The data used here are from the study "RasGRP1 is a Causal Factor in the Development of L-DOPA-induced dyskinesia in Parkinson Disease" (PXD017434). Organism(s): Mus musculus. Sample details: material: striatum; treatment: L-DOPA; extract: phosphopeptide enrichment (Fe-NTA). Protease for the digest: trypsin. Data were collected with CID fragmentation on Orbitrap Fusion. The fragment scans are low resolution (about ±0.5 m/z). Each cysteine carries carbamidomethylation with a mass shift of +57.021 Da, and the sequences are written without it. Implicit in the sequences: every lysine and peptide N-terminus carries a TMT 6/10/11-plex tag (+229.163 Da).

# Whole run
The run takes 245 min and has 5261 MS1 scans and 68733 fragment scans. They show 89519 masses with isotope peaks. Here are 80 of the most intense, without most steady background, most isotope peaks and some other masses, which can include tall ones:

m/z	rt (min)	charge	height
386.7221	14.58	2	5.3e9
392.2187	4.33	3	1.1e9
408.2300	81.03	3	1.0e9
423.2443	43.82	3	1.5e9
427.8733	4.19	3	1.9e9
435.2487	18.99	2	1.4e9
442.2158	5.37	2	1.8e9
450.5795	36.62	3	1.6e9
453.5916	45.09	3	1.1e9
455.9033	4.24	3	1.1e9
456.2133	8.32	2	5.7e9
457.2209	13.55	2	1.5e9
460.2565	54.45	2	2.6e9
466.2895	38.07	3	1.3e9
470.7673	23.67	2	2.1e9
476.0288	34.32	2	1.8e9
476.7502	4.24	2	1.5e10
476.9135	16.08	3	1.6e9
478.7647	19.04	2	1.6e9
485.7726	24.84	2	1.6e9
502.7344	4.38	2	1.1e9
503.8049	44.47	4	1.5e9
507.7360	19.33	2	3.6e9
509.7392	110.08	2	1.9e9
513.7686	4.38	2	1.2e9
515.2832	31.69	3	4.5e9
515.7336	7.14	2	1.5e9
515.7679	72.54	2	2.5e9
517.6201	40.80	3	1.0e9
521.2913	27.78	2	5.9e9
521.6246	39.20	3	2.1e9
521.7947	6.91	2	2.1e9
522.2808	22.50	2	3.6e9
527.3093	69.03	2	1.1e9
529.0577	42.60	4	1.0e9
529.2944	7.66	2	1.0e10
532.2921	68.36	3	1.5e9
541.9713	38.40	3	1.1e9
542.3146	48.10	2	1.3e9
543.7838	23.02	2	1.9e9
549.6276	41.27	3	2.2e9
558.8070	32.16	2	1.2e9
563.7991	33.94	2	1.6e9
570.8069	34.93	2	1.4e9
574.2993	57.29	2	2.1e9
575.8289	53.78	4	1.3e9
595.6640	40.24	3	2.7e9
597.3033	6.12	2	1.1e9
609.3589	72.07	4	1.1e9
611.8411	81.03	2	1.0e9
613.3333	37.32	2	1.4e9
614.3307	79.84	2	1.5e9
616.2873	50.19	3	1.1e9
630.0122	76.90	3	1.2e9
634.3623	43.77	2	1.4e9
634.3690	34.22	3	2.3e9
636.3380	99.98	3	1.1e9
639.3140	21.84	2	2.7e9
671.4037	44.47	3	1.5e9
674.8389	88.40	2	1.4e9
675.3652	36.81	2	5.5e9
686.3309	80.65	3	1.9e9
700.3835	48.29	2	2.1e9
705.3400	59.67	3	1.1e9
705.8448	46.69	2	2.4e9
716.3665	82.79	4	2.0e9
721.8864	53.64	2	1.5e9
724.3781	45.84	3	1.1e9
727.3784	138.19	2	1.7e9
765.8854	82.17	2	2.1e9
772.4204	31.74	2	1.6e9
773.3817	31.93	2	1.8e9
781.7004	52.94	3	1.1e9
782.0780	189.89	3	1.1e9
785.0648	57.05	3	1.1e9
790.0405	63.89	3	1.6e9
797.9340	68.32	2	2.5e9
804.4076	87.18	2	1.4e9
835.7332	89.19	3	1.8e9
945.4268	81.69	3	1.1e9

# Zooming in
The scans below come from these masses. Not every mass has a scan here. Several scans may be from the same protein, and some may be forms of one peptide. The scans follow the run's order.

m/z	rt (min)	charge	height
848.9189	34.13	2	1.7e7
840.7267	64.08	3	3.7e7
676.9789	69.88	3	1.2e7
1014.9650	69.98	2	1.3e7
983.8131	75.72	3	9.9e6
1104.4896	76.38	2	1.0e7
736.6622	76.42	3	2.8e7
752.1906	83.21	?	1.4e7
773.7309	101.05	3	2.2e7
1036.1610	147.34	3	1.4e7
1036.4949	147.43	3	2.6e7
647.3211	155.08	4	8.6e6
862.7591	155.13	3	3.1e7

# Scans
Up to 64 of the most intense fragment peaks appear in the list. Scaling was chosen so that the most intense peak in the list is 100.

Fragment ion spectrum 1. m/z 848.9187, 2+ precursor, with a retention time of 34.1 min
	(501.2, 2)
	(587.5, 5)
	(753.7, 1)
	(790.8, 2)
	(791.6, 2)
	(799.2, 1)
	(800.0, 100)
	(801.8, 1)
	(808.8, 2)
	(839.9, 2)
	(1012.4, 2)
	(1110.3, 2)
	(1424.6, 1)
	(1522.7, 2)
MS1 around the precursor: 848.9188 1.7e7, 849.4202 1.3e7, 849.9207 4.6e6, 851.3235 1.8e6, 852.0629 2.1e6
Candidate sequences: {"KPS(ph)SEEGGPDR": "55%", "KPSS(ph)EEGGPDR": "35%"}
Localization is not certain.
From: Regulating synaptic membrane exocytosis protein 1 (Rims1, Q99NE5)
Labelled peaks (best match): 1110.3 (y10); 587.5 (b1); 1522.7 (b10); 1012.4 (y10-H3PO4); 1424.6 (b10-H3PO4); 800.0 (parent-H3PO4++)

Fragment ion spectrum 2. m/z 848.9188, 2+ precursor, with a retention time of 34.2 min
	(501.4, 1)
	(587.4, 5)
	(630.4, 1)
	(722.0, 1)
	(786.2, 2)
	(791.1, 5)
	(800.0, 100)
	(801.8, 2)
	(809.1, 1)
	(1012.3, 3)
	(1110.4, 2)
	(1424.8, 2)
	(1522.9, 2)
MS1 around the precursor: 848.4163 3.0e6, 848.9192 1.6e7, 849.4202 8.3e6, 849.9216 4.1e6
Candidate sequences: {"KPSS(ph)EEGGPDR": "45%", "KPS(ph)SEEGGPDR": "40%"}
Localization is not certain.
From: Regulating synaptic membrane exocytosis protein 1 (Rims1, Q99NE5)
Labelled peaks (best match): 1110.4 (y10); 587.4 (b1); 1522.9 (b10); 1012.3 (y10-H3PO4); 1424.8 (b10-H3PO4); 800.0 (parent-H3PO4++)

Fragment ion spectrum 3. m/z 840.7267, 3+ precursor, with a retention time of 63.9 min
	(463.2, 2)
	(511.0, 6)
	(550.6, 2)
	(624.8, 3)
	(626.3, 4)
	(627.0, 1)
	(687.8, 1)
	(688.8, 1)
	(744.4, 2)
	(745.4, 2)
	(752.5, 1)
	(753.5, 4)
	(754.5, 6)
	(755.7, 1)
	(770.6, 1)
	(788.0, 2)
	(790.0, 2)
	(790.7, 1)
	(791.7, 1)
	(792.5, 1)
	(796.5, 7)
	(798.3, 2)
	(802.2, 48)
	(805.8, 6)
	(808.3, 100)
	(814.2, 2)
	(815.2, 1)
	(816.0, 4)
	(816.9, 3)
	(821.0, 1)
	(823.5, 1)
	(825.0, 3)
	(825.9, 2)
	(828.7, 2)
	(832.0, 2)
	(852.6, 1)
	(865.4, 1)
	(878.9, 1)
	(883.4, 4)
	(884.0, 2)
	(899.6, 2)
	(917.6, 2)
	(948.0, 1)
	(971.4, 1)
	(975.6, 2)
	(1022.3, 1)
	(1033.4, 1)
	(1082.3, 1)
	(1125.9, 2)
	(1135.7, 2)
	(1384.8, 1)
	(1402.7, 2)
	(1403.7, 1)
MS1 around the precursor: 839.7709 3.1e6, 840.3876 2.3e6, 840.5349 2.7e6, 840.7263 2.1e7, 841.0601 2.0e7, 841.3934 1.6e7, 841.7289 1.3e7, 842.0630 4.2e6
Candidate sequences: {"QTTGSGSS(ph)QELDHEQYSK": "40%", "QTTGSGS(ph)SQELDHEQYSK": "30%", "QTTGS(ph)GSSQELDHEQYSK": "10%", "QT(ph)TGSGSSQELDHEQYSK": "10%"}
Localization is not certain.
From: Regulating synaptic membrane exocytosis protein 1 (Rims1, Q99NE5)
Labelled peaks (best match): 463.2 (y2); 626.3 (y3); 754.5 (y4); 883.4 (y5); 511.0 (y6++); 624.8 (y8++); 753.5 (y10++); 917.6 (b8-H3PO4); 1402.7 (b12-H3PO4); 808.3 (parent-H3PO4+++); 755.7 (y4 M+1); 1403.7 (b12-H3PO4 M+1)

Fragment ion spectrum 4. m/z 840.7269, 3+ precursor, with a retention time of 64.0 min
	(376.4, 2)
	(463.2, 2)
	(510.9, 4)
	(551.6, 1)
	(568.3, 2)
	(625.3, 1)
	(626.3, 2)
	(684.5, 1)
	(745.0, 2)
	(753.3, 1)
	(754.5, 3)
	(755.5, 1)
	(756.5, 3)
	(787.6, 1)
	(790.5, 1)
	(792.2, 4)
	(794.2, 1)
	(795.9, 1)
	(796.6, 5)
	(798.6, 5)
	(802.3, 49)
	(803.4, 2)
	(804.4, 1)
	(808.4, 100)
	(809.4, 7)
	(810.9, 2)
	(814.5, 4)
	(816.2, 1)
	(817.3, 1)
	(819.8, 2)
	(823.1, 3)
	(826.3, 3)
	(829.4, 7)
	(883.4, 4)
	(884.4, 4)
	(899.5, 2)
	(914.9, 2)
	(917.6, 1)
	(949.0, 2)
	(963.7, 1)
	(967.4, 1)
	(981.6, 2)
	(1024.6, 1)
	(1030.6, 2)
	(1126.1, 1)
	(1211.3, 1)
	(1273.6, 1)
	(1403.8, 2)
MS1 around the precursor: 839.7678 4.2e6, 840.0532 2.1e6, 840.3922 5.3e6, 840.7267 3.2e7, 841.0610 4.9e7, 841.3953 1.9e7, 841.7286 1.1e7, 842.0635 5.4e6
Candidate sequences: {"QTTGS(ph)GSSQELDHEQYSK": "30%", "QTTGSGS(ph)SQELDHEQYSK": "20%", "QT(ph)TGSGSSQELDHEQYSK": "20%", "QTT(ph)GSGSSQELDHEQYSK": "15%"}
Localization is not certain.
From: Regulating synaptic membrane exocytosis protein 1 (Rims1, Q99NE5)
Labelled peaks (best match): 463.2 (y2); 626.3 (y3); 754.5 (y4); 883.4 (y5); 510.9 (y6++); 808.4 (parent-H3PO4+++); 755.5 (y4 M+1)

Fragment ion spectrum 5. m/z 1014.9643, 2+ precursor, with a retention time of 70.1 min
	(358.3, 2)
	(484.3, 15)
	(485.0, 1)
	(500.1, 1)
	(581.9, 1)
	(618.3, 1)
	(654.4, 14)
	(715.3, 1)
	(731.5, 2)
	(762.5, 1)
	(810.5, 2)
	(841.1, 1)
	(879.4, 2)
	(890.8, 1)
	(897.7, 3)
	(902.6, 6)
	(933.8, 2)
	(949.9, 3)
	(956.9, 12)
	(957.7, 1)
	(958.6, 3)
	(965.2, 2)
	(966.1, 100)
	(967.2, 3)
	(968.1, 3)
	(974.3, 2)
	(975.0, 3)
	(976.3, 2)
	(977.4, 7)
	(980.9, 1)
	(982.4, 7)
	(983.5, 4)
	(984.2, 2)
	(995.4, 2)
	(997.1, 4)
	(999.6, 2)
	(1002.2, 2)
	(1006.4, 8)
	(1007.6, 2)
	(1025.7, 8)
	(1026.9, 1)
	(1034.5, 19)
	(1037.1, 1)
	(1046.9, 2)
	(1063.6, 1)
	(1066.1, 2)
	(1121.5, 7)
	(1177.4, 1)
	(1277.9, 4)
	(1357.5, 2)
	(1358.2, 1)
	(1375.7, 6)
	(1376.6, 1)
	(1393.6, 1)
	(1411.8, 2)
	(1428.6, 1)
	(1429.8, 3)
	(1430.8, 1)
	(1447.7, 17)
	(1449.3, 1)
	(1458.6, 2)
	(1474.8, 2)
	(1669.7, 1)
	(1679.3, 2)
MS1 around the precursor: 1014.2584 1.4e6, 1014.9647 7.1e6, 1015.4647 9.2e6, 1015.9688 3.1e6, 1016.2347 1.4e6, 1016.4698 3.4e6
Candidate sequences: {"QGS(ph)PTQSPPADTSFGSR": "90%"}
From: Regulating synaptic membrane exocytosis protein 1 (Rims1, Q99NE5)
Labelled peaks: 654.4 (y6); 1034.5 (y10); 1121.5 (y11); 1447.7 (y14); 995.4 (b7); 1375.7 (b11); 1429.8 (y14-H2O); 484.3 (b3-H3PO4); 810.5 (b6-H3PO4); 977.4 (b7-H2O); 1357.5 (b11-H2O); 1669.7 (b15-H3PO4); 966.1 (parent-H3PO4++); 1376.6 (b11 M+1); 1430.8 (y14-H2O M+1)

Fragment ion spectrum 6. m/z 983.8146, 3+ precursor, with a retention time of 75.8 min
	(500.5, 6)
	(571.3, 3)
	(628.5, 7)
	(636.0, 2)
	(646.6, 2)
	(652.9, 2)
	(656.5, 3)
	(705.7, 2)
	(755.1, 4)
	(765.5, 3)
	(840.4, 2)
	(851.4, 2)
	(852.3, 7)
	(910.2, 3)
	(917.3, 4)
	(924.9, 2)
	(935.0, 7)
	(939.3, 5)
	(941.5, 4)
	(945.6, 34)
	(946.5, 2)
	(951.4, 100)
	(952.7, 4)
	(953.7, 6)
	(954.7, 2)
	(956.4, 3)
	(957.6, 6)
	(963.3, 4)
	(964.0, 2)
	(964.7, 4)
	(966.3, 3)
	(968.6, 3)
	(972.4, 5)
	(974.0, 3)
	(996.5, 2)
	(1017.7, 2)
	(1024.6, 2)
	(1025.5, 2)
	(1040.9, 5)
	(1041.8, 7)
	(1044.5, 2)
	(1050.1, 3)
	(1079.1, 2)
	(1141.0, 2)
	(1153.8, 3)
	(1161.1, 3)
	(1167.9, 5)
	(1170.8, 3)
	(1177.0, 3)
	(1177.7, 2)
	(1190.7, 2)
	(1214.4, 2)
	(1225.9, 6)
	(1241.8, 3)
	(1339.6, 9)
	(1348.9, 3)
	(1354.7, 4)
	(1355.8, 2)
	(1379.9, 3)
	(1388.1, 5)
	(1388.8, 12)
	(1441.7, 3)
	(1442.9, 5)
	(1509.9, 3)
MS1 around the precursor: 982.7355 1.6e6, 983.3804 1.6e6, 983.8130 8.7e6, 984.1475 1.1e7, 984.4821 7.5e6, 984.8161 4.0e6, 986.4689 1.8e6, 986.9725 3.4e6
Candidate sequences: {"SRSQT(ph)PLSTAAVSSQDTASHGAPLDR": "50%", "SRS(ph)QTPLSTAAVSSQDTASHGAPLDR": "30%", "S(ph)RSQTPLSTAAVSSQDTASHGAPLDR": "10%"}
Localization is not certain.
From: Regulating synaptic membrane exocytosis protein 1 (Rims1, Q99NE5)
Labelled peaks (best match): 500.5 (y4); 571.3 (y5); 628.5 (y6); 765.5 (y7); 1024.6 (y10); 1354.7 (y13); 1441.7 (y14); 1044.5 (b19-H3PO4++); 1177.0 (b22-H3PO4++); 1339.6 (b25-H3PO4++); 951.4 (parent-H3PO4+++); 1355.8 (y13 M+1)

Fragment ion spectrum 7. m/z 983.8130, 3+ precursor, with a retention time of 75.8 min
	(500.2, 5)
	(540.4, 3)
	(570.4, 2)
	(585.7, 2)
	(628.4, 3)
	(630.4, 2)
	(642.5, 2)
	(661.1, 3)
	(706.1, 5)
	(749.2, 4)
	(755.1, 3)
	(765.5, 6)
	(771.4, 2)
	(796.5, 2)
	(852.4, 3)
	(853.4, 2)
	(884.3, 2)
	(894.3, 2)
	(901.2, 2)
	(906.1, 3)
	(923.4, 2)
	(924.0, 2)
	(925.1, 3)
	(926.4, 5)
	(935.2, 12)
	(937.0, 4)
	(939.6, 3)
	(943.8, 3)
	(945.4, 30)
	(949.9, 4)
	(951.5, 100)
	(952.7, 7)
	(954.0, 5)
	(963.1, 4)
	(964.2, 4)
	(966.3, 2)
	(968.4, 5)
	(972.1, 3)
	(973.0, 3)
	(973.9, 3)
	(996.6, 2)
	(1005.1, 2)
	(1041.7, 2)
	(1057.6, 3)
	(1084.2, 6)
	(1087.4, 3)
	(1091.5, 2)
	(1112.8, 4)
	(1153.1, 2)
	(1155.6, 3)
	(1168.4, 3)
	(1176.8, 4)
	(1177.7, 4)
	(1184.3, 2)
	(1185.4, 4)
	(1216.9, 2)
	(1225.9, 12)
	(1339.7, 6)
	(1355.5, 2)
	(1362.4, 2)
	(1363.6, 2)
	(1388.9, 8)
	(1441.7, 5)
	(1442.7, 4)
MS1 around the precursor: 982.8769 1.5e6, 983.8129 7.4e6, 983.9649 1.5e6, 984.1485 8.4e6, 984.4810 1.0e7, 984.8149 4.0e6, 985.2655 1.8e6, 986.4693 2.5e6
Candidate sequences: {"SRS(ph)QTPLSTAAVSSQDTASHGAPLDR": "40%", "SRSQT(ph)PLSTAAVSSQDTASHGAPLDR": "30%", "S(ph)RSQTPLSTAAVSSQDTASHGAPLDR": "25%"}
Localization is not certain.
From: Regulating synaptic membrane exocytosis protein 1 (Rims1, Q99NE5)
Labelled peaks (best match): 500.2 (y4); 628.4 (y6); 765.5 (y7); 923.4 (y9); 1441.7 (y14); 1155.6 (y23++); 906.1 (b15++); 1225.9 (b22++); 1112.8 (b20-H3PO4++); 1176.8 (b22-H3PO4++); 951.5 (parent-H3PO4+++); 1442.7 (y14 M+1)

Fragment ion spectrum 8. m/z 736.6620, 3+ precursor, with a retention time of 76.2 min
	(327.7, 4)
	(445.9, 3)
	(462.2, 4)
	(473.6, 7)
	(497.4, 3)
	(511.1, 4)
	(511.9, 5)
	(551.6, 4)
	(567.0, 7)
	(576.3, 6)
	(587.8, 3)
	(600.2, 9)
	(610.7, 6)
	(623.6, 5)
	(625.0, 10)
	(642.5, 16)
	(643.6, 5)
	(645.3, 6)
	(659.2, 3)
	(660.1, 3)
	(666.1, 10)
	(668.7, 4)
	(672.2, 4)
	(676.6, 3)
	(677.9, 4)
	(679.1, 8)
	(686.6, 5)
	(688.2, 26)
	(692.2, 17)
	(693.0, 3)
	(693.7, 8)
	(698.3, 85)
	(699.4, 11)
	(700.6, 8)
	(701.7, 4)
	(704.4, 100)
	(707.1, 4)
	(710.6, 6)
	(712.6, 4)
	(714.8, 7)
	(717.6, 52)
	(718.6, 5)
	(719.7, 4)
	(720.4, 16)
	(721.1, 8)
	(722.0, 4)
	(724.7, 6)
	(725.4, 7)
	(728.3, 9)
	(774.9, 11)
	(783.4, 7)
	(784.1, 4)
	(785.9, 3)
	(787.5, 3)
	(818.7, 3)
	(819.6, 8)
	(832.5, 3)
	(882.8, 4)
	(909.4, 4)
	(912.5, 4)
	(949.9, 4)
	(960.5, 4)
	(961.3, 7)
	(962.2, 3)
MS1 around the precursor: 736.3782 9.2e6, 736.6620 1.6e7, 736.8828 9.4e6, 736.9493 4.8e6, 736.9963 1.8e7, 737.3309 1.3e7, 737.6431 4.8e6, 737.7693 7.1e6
Candidate sequences: {"RAS(ph)QSS(ph)LESSSGPPCIR": "15%", "RASQSSLES(ph)SS(ph)GPPCIR": "15%", "RASQSSLESS(ph)S(ph)GPPCIR": "15%", "RASQSSLES(ph)S(ph)SGPPCIR": "10%"}
Localization is not certain.
From: Regulating synaptic membrane exocytosis protein 1 (Rims1, Q99NE5), if the peptide is right
Labelled peaks (best match): 642.5 (y5); 960.5 (y9); 625.0 (b8++); 327.7 (b4-H3PO4++); 774.9 (b12-H2O++); 783.4 (b13-H3PO4++); 704.4 (parent-H3PO4+++); 643.6 (y5 M+1)

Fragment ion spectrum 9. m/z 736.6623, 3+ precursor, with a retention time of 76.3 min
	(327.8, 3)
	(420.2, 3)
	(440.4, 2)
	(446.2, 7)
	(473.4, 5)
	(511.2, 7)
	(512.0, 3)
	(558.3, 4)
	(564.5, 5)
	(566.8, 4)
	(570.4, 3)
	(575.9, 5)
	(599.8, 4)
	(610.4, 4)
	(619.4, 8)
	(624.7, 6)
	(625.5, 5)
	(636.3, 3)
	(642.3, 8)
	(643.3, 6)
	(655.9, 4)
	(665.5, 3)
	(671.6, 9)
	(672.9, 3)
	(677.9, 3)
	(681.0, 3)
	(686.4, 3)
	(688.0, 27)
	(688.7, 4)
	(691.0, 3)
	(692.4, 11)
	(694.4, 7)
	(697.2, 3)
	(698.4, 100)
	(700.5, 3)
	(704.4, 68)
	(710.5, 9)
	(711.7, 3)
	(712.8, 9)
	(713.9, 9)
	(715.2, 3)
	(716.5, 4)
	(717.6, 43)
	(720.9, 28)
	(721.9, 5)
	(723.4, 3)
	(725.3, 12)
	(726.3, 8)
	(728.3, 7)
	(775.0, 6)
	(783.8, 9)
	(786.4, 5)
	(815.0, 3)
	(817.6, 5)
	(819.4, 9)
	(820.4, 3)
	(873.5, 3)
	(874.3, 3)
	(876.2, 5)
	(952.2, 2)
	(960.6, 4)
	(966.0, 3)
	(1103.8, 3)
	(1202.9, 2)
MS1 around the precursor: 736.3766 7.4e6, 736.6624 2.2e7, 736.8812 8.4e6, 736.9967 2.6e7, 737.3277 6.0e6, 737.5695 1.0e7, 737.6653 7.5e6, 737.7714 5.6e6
Candidate sequences: {"RASQS(ph)S(ph)LESSSGPPCIR": "75%", "RAS(ph)QSS(ph)LESSSGPPCIR": "20%"}
Localization is not certain.
From: Regulating synaptic membrane exocytosis protein 1 (Rims1, Q99NE5)
Labelled peaks (best match): 642.3 (y5); 786.4 (y7); 873.5 (y8); 960.6 (y9); 636.3 (y12-H3PO4++); 511.2 (b7-H3PO4++); 575.9 (b8-H3PO4++); 619.4 (b9-H3PO4++); 704.4 (parent-H3PO4+++)

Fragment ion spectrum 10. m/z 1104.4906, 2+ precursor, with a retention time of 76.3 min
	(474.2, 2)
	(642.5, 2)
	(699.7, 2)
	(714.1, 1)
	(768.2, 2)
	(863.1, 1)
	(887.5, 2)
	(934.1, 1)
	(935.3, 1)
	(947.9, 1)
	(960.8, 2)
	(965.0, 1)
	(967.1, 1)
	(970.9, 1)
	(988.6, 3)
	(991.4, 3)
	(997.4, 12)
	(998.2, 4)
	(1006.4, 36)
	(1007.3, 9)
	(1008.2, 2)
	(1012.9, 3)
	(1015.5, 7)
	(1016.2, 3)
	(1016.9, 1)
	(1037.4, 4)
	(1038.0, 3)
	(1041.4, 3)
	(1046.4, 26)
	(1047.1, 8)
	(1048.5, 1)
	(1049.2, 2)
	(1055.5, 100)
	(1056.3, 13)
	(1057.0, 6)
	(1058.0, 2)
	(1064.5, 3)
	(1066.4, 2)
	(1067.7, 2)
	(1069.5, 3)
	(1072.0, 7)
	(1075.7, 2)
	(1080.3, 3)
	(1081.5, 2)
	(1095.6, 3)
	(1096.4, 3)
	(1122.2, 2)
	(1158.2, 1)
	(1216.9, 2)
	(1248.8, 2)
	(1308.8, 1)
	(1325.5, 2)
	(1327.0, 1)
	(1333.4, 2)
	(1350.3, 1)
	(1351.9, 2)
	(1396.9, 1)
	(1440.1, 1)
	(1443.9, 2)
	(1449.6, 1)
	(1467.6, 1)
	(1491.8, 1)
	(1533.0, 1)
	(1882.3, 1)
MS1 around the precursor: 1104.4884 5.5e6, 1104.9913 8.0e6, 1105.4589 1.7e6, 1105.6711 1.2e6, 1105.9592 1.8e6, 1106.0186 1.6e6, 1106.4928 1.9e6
Candidate sequences: {"RASQSSLESS(ph)S(ph)GPPCIR": "50%", "RASQSS(ph)LESSS(ph)GPPCIR": "10%", "RASQSSLES(ph)SS(ph)GPPCIR": "10%"}
Localization is not certain.
From: Regulating synaptic membrane exocytosis protein 1 (Rims1, Q99NE5), if the peptide is right
Labelled peaks (best match): 1015.5 (y8-H2O); 1016.2 (y8-NH3); 1055.5 (parent-H3PO4++); 1095.6 (parent-H2O++)

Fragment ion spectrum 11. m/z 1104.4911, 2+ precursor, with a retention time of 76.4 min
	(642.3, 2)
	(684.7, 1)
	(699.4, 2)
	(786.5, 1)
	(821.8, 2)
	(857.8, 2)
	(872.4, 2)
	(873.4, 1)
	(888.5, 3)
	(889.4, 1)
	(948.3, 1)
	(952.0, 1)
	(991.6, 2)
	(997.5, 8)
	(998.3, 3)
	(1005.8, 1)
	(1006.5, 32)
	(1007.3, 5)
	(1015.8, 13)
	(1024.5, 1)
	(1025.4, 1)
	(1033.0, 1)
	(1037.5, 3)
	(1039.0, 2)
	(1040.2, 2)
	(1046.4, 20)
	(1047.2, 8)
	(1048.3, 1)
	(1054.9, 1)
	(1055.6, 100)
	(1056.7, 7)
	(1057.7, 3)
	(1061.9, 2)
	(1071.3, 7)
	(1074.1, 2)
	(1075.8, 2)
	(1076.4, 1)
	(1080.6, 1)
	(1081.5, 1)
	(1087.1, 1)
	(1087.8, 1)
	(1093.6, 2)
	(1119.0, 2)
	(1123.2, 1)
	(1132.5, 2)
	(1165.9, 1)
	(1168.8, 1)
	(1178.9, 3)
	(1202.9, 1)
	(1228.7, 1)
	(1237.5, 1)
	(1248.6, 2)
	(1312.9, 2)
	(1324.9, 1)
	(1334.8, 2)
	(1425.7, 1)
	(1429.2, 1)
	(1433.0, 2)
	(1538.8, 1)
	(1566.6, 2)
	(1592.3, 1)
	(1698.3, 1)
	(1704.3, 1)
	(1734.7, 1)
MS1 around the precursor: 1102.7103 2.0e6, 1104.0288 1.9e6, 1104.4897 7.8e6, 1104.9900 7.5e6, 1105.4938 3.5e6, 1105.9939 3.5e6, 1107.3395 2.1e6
Candidate sequences: {"RAS(ph)QSS(ph)LESSSGPPCIR": "20%", "RAS(ph)QS(ph)SLESSSGPPCIR": "20%", "RASQS(ph)S(ph)LESSSGPPCIR": "15%", "RAS(ph)QSSLES(ph)SSGPPCIR": "10%"}
Localization is not certain.
From: Regulating synaptic membrane exocytosis protein 1 (Rims1, Q99NE5), if the peptide is right
Labelled peaks (best match): 699.4 (y6); 1006.5 (b6); 1248.6 (b8); 1055.6 (parent-H3PO4++)

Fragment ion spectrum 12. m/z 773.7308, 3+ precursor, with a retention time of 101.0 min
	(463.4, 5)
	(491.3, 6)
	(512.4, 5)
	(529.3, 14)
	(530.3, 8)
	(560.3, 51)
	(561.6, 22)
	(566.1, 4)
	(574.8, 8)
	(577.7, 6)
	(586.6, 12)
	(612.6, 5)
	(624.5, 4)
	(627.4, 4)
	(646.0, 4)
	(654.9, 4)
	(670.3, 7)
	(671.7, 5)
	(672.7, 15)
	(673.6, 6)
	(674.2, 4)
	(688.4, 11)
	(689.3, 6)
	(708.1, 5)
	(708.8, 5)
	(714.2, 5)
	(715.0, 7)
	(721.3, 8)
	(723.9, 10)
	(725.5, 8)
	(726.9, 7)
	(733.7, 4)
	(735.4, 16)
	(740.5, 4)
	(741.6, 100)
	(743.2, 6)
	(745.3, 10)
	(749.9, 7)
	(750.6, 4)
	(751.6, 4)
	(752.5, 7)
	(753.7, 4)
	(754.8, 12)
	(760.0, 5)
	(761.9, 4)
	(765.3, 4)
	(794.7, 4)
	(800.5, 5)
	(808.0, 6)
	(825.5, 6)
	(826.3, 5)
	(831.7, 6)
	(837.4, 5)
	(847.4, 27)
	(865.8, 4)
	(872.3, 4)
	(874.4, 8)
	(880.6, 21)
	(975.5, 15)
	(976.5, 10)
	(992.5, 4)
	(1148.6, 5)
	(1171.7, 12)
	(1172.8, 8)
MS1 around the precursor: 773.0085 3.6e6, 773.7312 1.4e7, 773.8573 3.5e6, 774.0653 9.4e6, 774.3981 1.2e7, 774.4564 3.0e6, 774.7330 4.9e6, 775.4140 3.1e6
Candidate sequences: {"ETS(ph)PISSHPVTWQPSK": "85%", "ET(ph)SPISSHPVTWQPSK": "10%"}
Localization is not certain.
From: Regulating synaptic membrane exocytosis protein 1 (Rims1, Q99NE5)
Labelled peaks (best match): 560.3 (y3); 688.4 (y4); 975.5 (y6); 1171.7 (y8); 586.6 (y8++); 654.9 (y9++); 847.4 (y13++); 837.4 (b5); 1148.6 (b8); 672.7 (b10++); 880.6 (b13++); 529.3 (b3-H3PO4); 674.2 (b11-H3PO4++); 976.5 (y6 M+1); 1172.8 (y8 M+1)

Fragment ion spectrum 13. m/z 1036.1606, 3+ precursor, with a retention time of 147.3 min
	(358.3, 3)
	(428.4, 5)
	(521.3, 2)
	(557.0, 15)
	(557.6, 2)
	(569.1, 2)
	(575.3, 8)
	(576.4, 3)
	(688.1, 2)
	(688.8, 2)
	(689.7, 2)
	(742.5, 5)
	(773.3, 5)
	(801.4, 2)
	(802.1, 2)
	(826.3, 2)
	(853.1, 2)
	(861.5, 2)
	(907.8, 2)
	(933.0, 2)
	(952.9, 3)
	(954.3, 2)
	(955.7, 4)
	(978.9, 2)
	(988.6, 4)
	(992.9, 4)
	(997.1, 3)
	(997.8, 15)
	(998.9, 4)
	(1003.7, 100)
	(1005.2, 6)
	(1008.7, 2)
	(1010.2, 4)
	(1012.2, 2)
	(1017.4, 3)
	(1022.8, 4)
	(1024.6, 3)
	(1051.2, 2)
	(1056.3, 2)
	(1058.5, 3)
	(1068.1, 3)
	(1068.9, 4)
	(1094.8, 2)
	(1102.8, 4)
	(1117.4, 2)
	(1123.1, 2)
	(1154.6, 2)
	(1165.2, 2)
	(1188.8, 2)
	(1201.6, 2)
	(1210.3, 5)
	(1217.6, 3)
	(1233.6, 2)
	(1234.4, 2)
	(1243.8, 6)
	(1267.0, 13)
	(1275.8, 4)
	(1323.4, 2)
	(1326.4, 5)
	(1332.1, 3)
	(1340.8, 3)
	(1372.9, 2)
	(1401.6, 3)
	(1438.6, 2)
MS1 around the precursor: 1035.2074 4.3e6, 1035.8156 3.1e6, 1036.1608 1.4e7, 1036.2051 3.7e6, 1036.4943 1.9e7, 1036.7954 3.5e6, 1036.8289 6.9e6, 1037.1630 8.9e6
Candidate sequences: {"QPS(ph)RESTDGSINSYSSEGNLIFPGVR": "25%", "QPSRES(ph)TDGSINSYSSEGNLIFPGVR": "25%", "QPSRESTDGS(ph)INSYSSEGNLIFPGVR": "15%", "QPSREST(ph)DGSINSYSSEGNLIFPGVR": "15%"}
Localization is not certain.
From: Regulating synaptic membrane exocytosis protein 1 (Rims1, Q99NE5), if the peptide is right
Labelled peaks (best match): 428.4 (y4); 575.3 (y5); 801.4 (y7); 1275.8 (y12); 1165.2 (y22++); 358.3 (b1); 1068.1 (b17++); 1210.3 (b20++); 1267.0 (b21++); 557.0 (b8-H3PO4++); 742.5 (b12-H3PO4++); 1217.6 (b21-H3PO4++); 1003.7 (parent-H3PO4+++); 576.4 (y5 M+1)

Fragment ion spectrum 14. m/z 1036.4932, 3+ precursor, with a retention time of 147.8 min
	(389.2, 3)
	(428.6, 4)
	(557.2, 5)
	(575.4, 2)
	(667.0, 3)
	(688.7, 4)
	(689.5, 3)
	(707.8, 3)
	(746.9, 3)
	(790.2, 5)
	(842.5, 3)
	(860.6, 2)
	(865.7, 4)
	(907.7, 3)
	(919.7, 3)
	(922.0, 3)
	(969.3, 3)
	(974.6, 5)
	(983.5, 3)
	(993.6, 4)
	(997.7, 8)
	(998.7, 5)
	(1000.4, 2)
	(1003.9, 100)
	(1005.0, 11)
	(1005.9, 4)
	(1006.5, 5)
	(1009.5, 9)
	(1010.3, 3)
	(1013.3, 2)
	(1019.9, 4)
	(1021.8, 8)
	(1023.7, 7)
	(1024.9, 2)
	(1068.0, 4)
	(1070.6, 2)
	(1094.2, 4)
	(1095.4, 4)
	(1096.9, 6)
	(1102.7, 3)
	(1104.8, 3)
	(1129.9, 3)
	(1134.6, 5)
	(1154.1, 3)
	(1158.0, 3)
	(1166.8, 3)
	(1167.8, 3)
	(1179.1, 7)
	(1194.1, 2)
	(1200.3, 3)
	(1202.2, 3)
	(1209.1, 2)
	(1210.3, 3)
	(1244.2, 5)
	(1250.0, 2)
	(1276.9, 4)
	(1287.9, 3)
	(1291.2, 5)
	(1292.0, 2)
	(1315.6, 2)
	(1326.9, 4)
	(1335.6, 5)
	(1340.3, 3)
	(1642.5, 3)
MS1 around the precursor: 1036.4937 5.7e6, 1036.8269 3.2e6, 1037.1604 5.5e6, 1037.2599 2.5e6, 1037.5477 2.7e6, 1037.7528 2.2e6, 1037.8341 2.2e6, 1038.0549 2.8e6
Candidate sequences: {"QPSRESTDGSINSYSS(ph)EGNLIFPGVR at M+1": "25%", "QPSRESTDGSINSYS(ph)SEGNLIFPGVR at M+1": "10%", "QPSRESTDGSINS(ph)YSSEGNLIFPGVR at M+1": "5%", "QPS(ph)RESTDGSINSYSSEGNLIFPGVR at M+1": "5%"}
Localization is not certain.
From: Regulating synaptic membrane exocytosis protein 1 (Rims1, Q99NE5), if the peptide is right
Labelled peaks (best match): 575.4 (y5); 860.6 (y15++); 1068.0 (b17++); 1210.3 (b20++); 1104.8 (b19-H3PO4++); 1291.2 (b22-H3PO4++); 1003.9 (parent-H3PO4+++)

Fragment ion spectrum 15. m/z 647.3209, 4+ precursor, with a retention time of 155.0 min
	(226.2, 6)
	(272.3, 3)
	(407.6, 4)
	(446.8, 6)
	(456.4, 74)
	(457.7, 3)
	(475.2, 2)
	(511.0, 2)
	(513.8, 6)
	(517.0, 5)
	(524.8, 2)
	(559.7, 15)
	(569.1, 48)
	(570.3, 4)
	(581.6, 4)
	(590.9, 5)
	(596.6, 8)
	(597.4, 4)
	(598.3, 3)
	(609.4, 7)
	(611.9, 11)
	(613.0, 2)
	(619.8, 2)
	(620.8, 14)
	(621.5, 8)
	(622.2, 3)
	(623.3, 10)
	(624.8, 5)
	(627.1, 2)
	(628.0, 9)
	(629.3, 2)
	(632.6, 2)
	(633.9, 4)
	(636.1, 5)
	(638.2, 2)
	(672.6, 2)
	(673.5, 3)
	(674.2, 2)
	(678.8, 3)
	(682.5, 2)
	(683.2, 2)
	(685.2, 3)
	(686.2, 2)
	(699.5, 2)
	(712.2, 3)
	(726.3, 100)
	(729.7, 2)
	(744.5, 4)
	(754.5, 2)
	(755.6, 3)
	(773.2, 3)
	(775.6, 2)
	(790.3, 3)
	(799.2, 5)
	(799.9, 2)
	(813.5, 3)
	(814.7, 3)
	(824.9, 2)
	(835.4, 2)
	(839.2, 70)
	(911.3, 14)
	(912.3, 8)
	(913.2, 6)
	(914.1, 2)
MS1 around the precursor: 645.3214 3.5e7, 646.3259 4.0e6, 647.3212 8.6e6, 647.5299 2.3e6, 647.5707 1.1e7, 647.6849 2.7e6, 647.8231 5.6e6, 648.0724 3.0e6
Candidate sequences: {"LQTHDESSLPLPQPS(ph)PFMPR": "90%"}
From: Regulating synaptic membrane exocytosis protein 1 (Rims1, Q99NE5)
Labelled peaks: 272.3 (y2); 911.3 (y7); 456.4 (y7++); 569.1 (y9++); 620.8 (b9++); 726.3 (b11++); 813.5 (y7-H3PO4); 611.9 (b9-H2O++); 623.3 (parent-H3PO4++++); 912.3 (y7 M+1)

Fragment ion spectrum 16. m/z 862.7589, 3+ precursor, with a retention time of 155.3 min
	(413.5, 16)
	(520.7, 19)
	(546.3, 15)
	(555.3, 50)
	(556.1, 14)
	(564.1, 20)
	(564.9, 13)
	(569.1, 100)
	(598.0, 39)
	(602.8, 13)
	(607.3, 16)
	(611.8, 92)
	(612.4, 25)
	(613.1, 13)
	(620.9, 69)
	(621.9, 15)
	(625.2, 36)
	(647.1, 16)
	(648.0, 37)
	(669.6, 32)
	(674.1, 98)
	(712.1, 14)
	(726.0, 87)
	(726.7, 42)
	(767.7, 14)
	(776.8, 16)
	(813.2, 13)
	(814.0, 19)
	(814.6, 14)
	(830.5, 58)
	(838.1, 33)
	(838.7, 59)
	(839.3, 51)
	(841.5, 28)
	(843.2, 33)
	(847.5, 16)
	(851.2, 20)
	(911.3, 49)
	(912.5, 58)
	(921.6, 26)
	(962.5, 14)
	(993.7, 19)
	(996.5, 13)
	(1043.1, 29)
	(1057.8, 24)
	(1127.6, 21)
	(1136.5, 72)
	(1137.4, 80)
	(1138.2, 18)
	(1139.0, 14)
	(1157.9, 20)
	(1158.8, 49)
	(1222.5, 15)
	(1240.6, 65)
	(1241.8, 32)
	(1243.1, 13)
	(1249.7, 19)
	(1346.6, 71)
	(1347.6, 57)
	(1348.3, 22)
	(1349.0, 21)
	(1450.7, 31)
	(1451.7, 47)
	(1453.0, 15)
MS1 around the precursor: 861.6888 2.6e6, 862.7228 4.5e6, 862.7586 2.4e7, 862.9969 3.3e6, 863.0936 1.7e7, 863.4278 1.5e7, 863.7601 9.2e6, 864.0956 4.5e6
The same neutral mass as scan 15, at another charge and at about the same time. The peaks in common include that scan's b9++, b11++ and y7.
Candidate sequences: {"LQTHDESSLPLPQPS(ph)PFMPR": "99%"}
From: Regulating synaptic membrane exocytosis protein 1 (Rims1, Q99NE5)
Labelled peaks: 647.1 (y5); 911.3 (y7); 1136.5 (y9); 1249.7 (y10); 625.2 (y10++); 1346.6 (y11); 674.1 (y11++); 1127.6 (b8); 564.1 (b8++); 1240.6 (b9); 620.9 (b9++); 669.6 (b10++); 1450.7 (b11); 726.0 (b11++); 838.7 (b13++); 813.2 (y7-H3PO4); 1222.5 (b9-H2O); 921.6 (b15-H3PO4++); 520.7 (b7++ or y8++); 1157.9 (b19-H3PO4++ or b18++); 830.5 (parent-H3PO4+++); 1347.6 (y11 M+1)

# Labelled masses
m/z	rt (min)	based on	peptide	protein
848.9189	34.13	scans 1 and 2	KPS(ph)SEEGGPDR (site uncertain)	Rims1
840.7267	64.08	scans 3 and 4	QTTGSGSS(ph)QELDHEQYSK (site uncertain)	Rims1
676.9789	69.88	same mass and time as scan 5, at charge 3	QGS(ph)PTQSPPADTSFGSR	Rims1
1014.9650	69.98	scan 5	QGS(ph)PTQSPPADTSFGSR	Rims1
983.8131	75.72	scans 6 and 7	SRSQT(ph)PLSTAAVSSQDTASHGAPLDR (site uncertain)	Rims1
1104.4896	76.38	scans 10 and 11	RASQSSLESS(ph)S(ph)GPPCIR (only a guess)	Rims1, if the peptide is right
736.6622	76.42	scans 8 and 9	RASQS(ph)S(ph)LESSSGPPCIR (site uncertain)	Rims1
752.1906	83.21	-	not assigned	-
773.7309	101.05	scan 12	ETS(ph)PISSHPVTWQPSK (site uncertain)	Rims1
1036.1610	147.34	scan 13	QPS(ph)RESTDGSINSYSSEGNLIFPGVR (only a guess)	Rims1, if the peptide is right
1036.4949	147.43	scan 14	QPSRESTDGSINSYSS(ph)EGNLIFPGVR at M+1 (only a guess)	Rims1, if the peptide is right
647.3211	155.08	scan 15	LQTHDESSLPLPQPS(ph)PFMPR	Rims1
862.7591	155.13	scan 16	LQTHDESSLPLPQPS(ph)PFMPR	Rims1

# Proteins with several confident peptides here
- Scans 1, 2, 3, 4, 5, 6, 7, 9, 12, 15 and 16: 7 peptides of Regulating synaptic membrane exocytosis protein 1 (Rims1, Q99NE5). These scans cover residues 93-103, 239-264, 411-426, 702-721, 1021-1037, 1075-1092 and 1446-1462 of its 1463 residues. Scans 8, 10, 11, 13 and 14 may belong here too.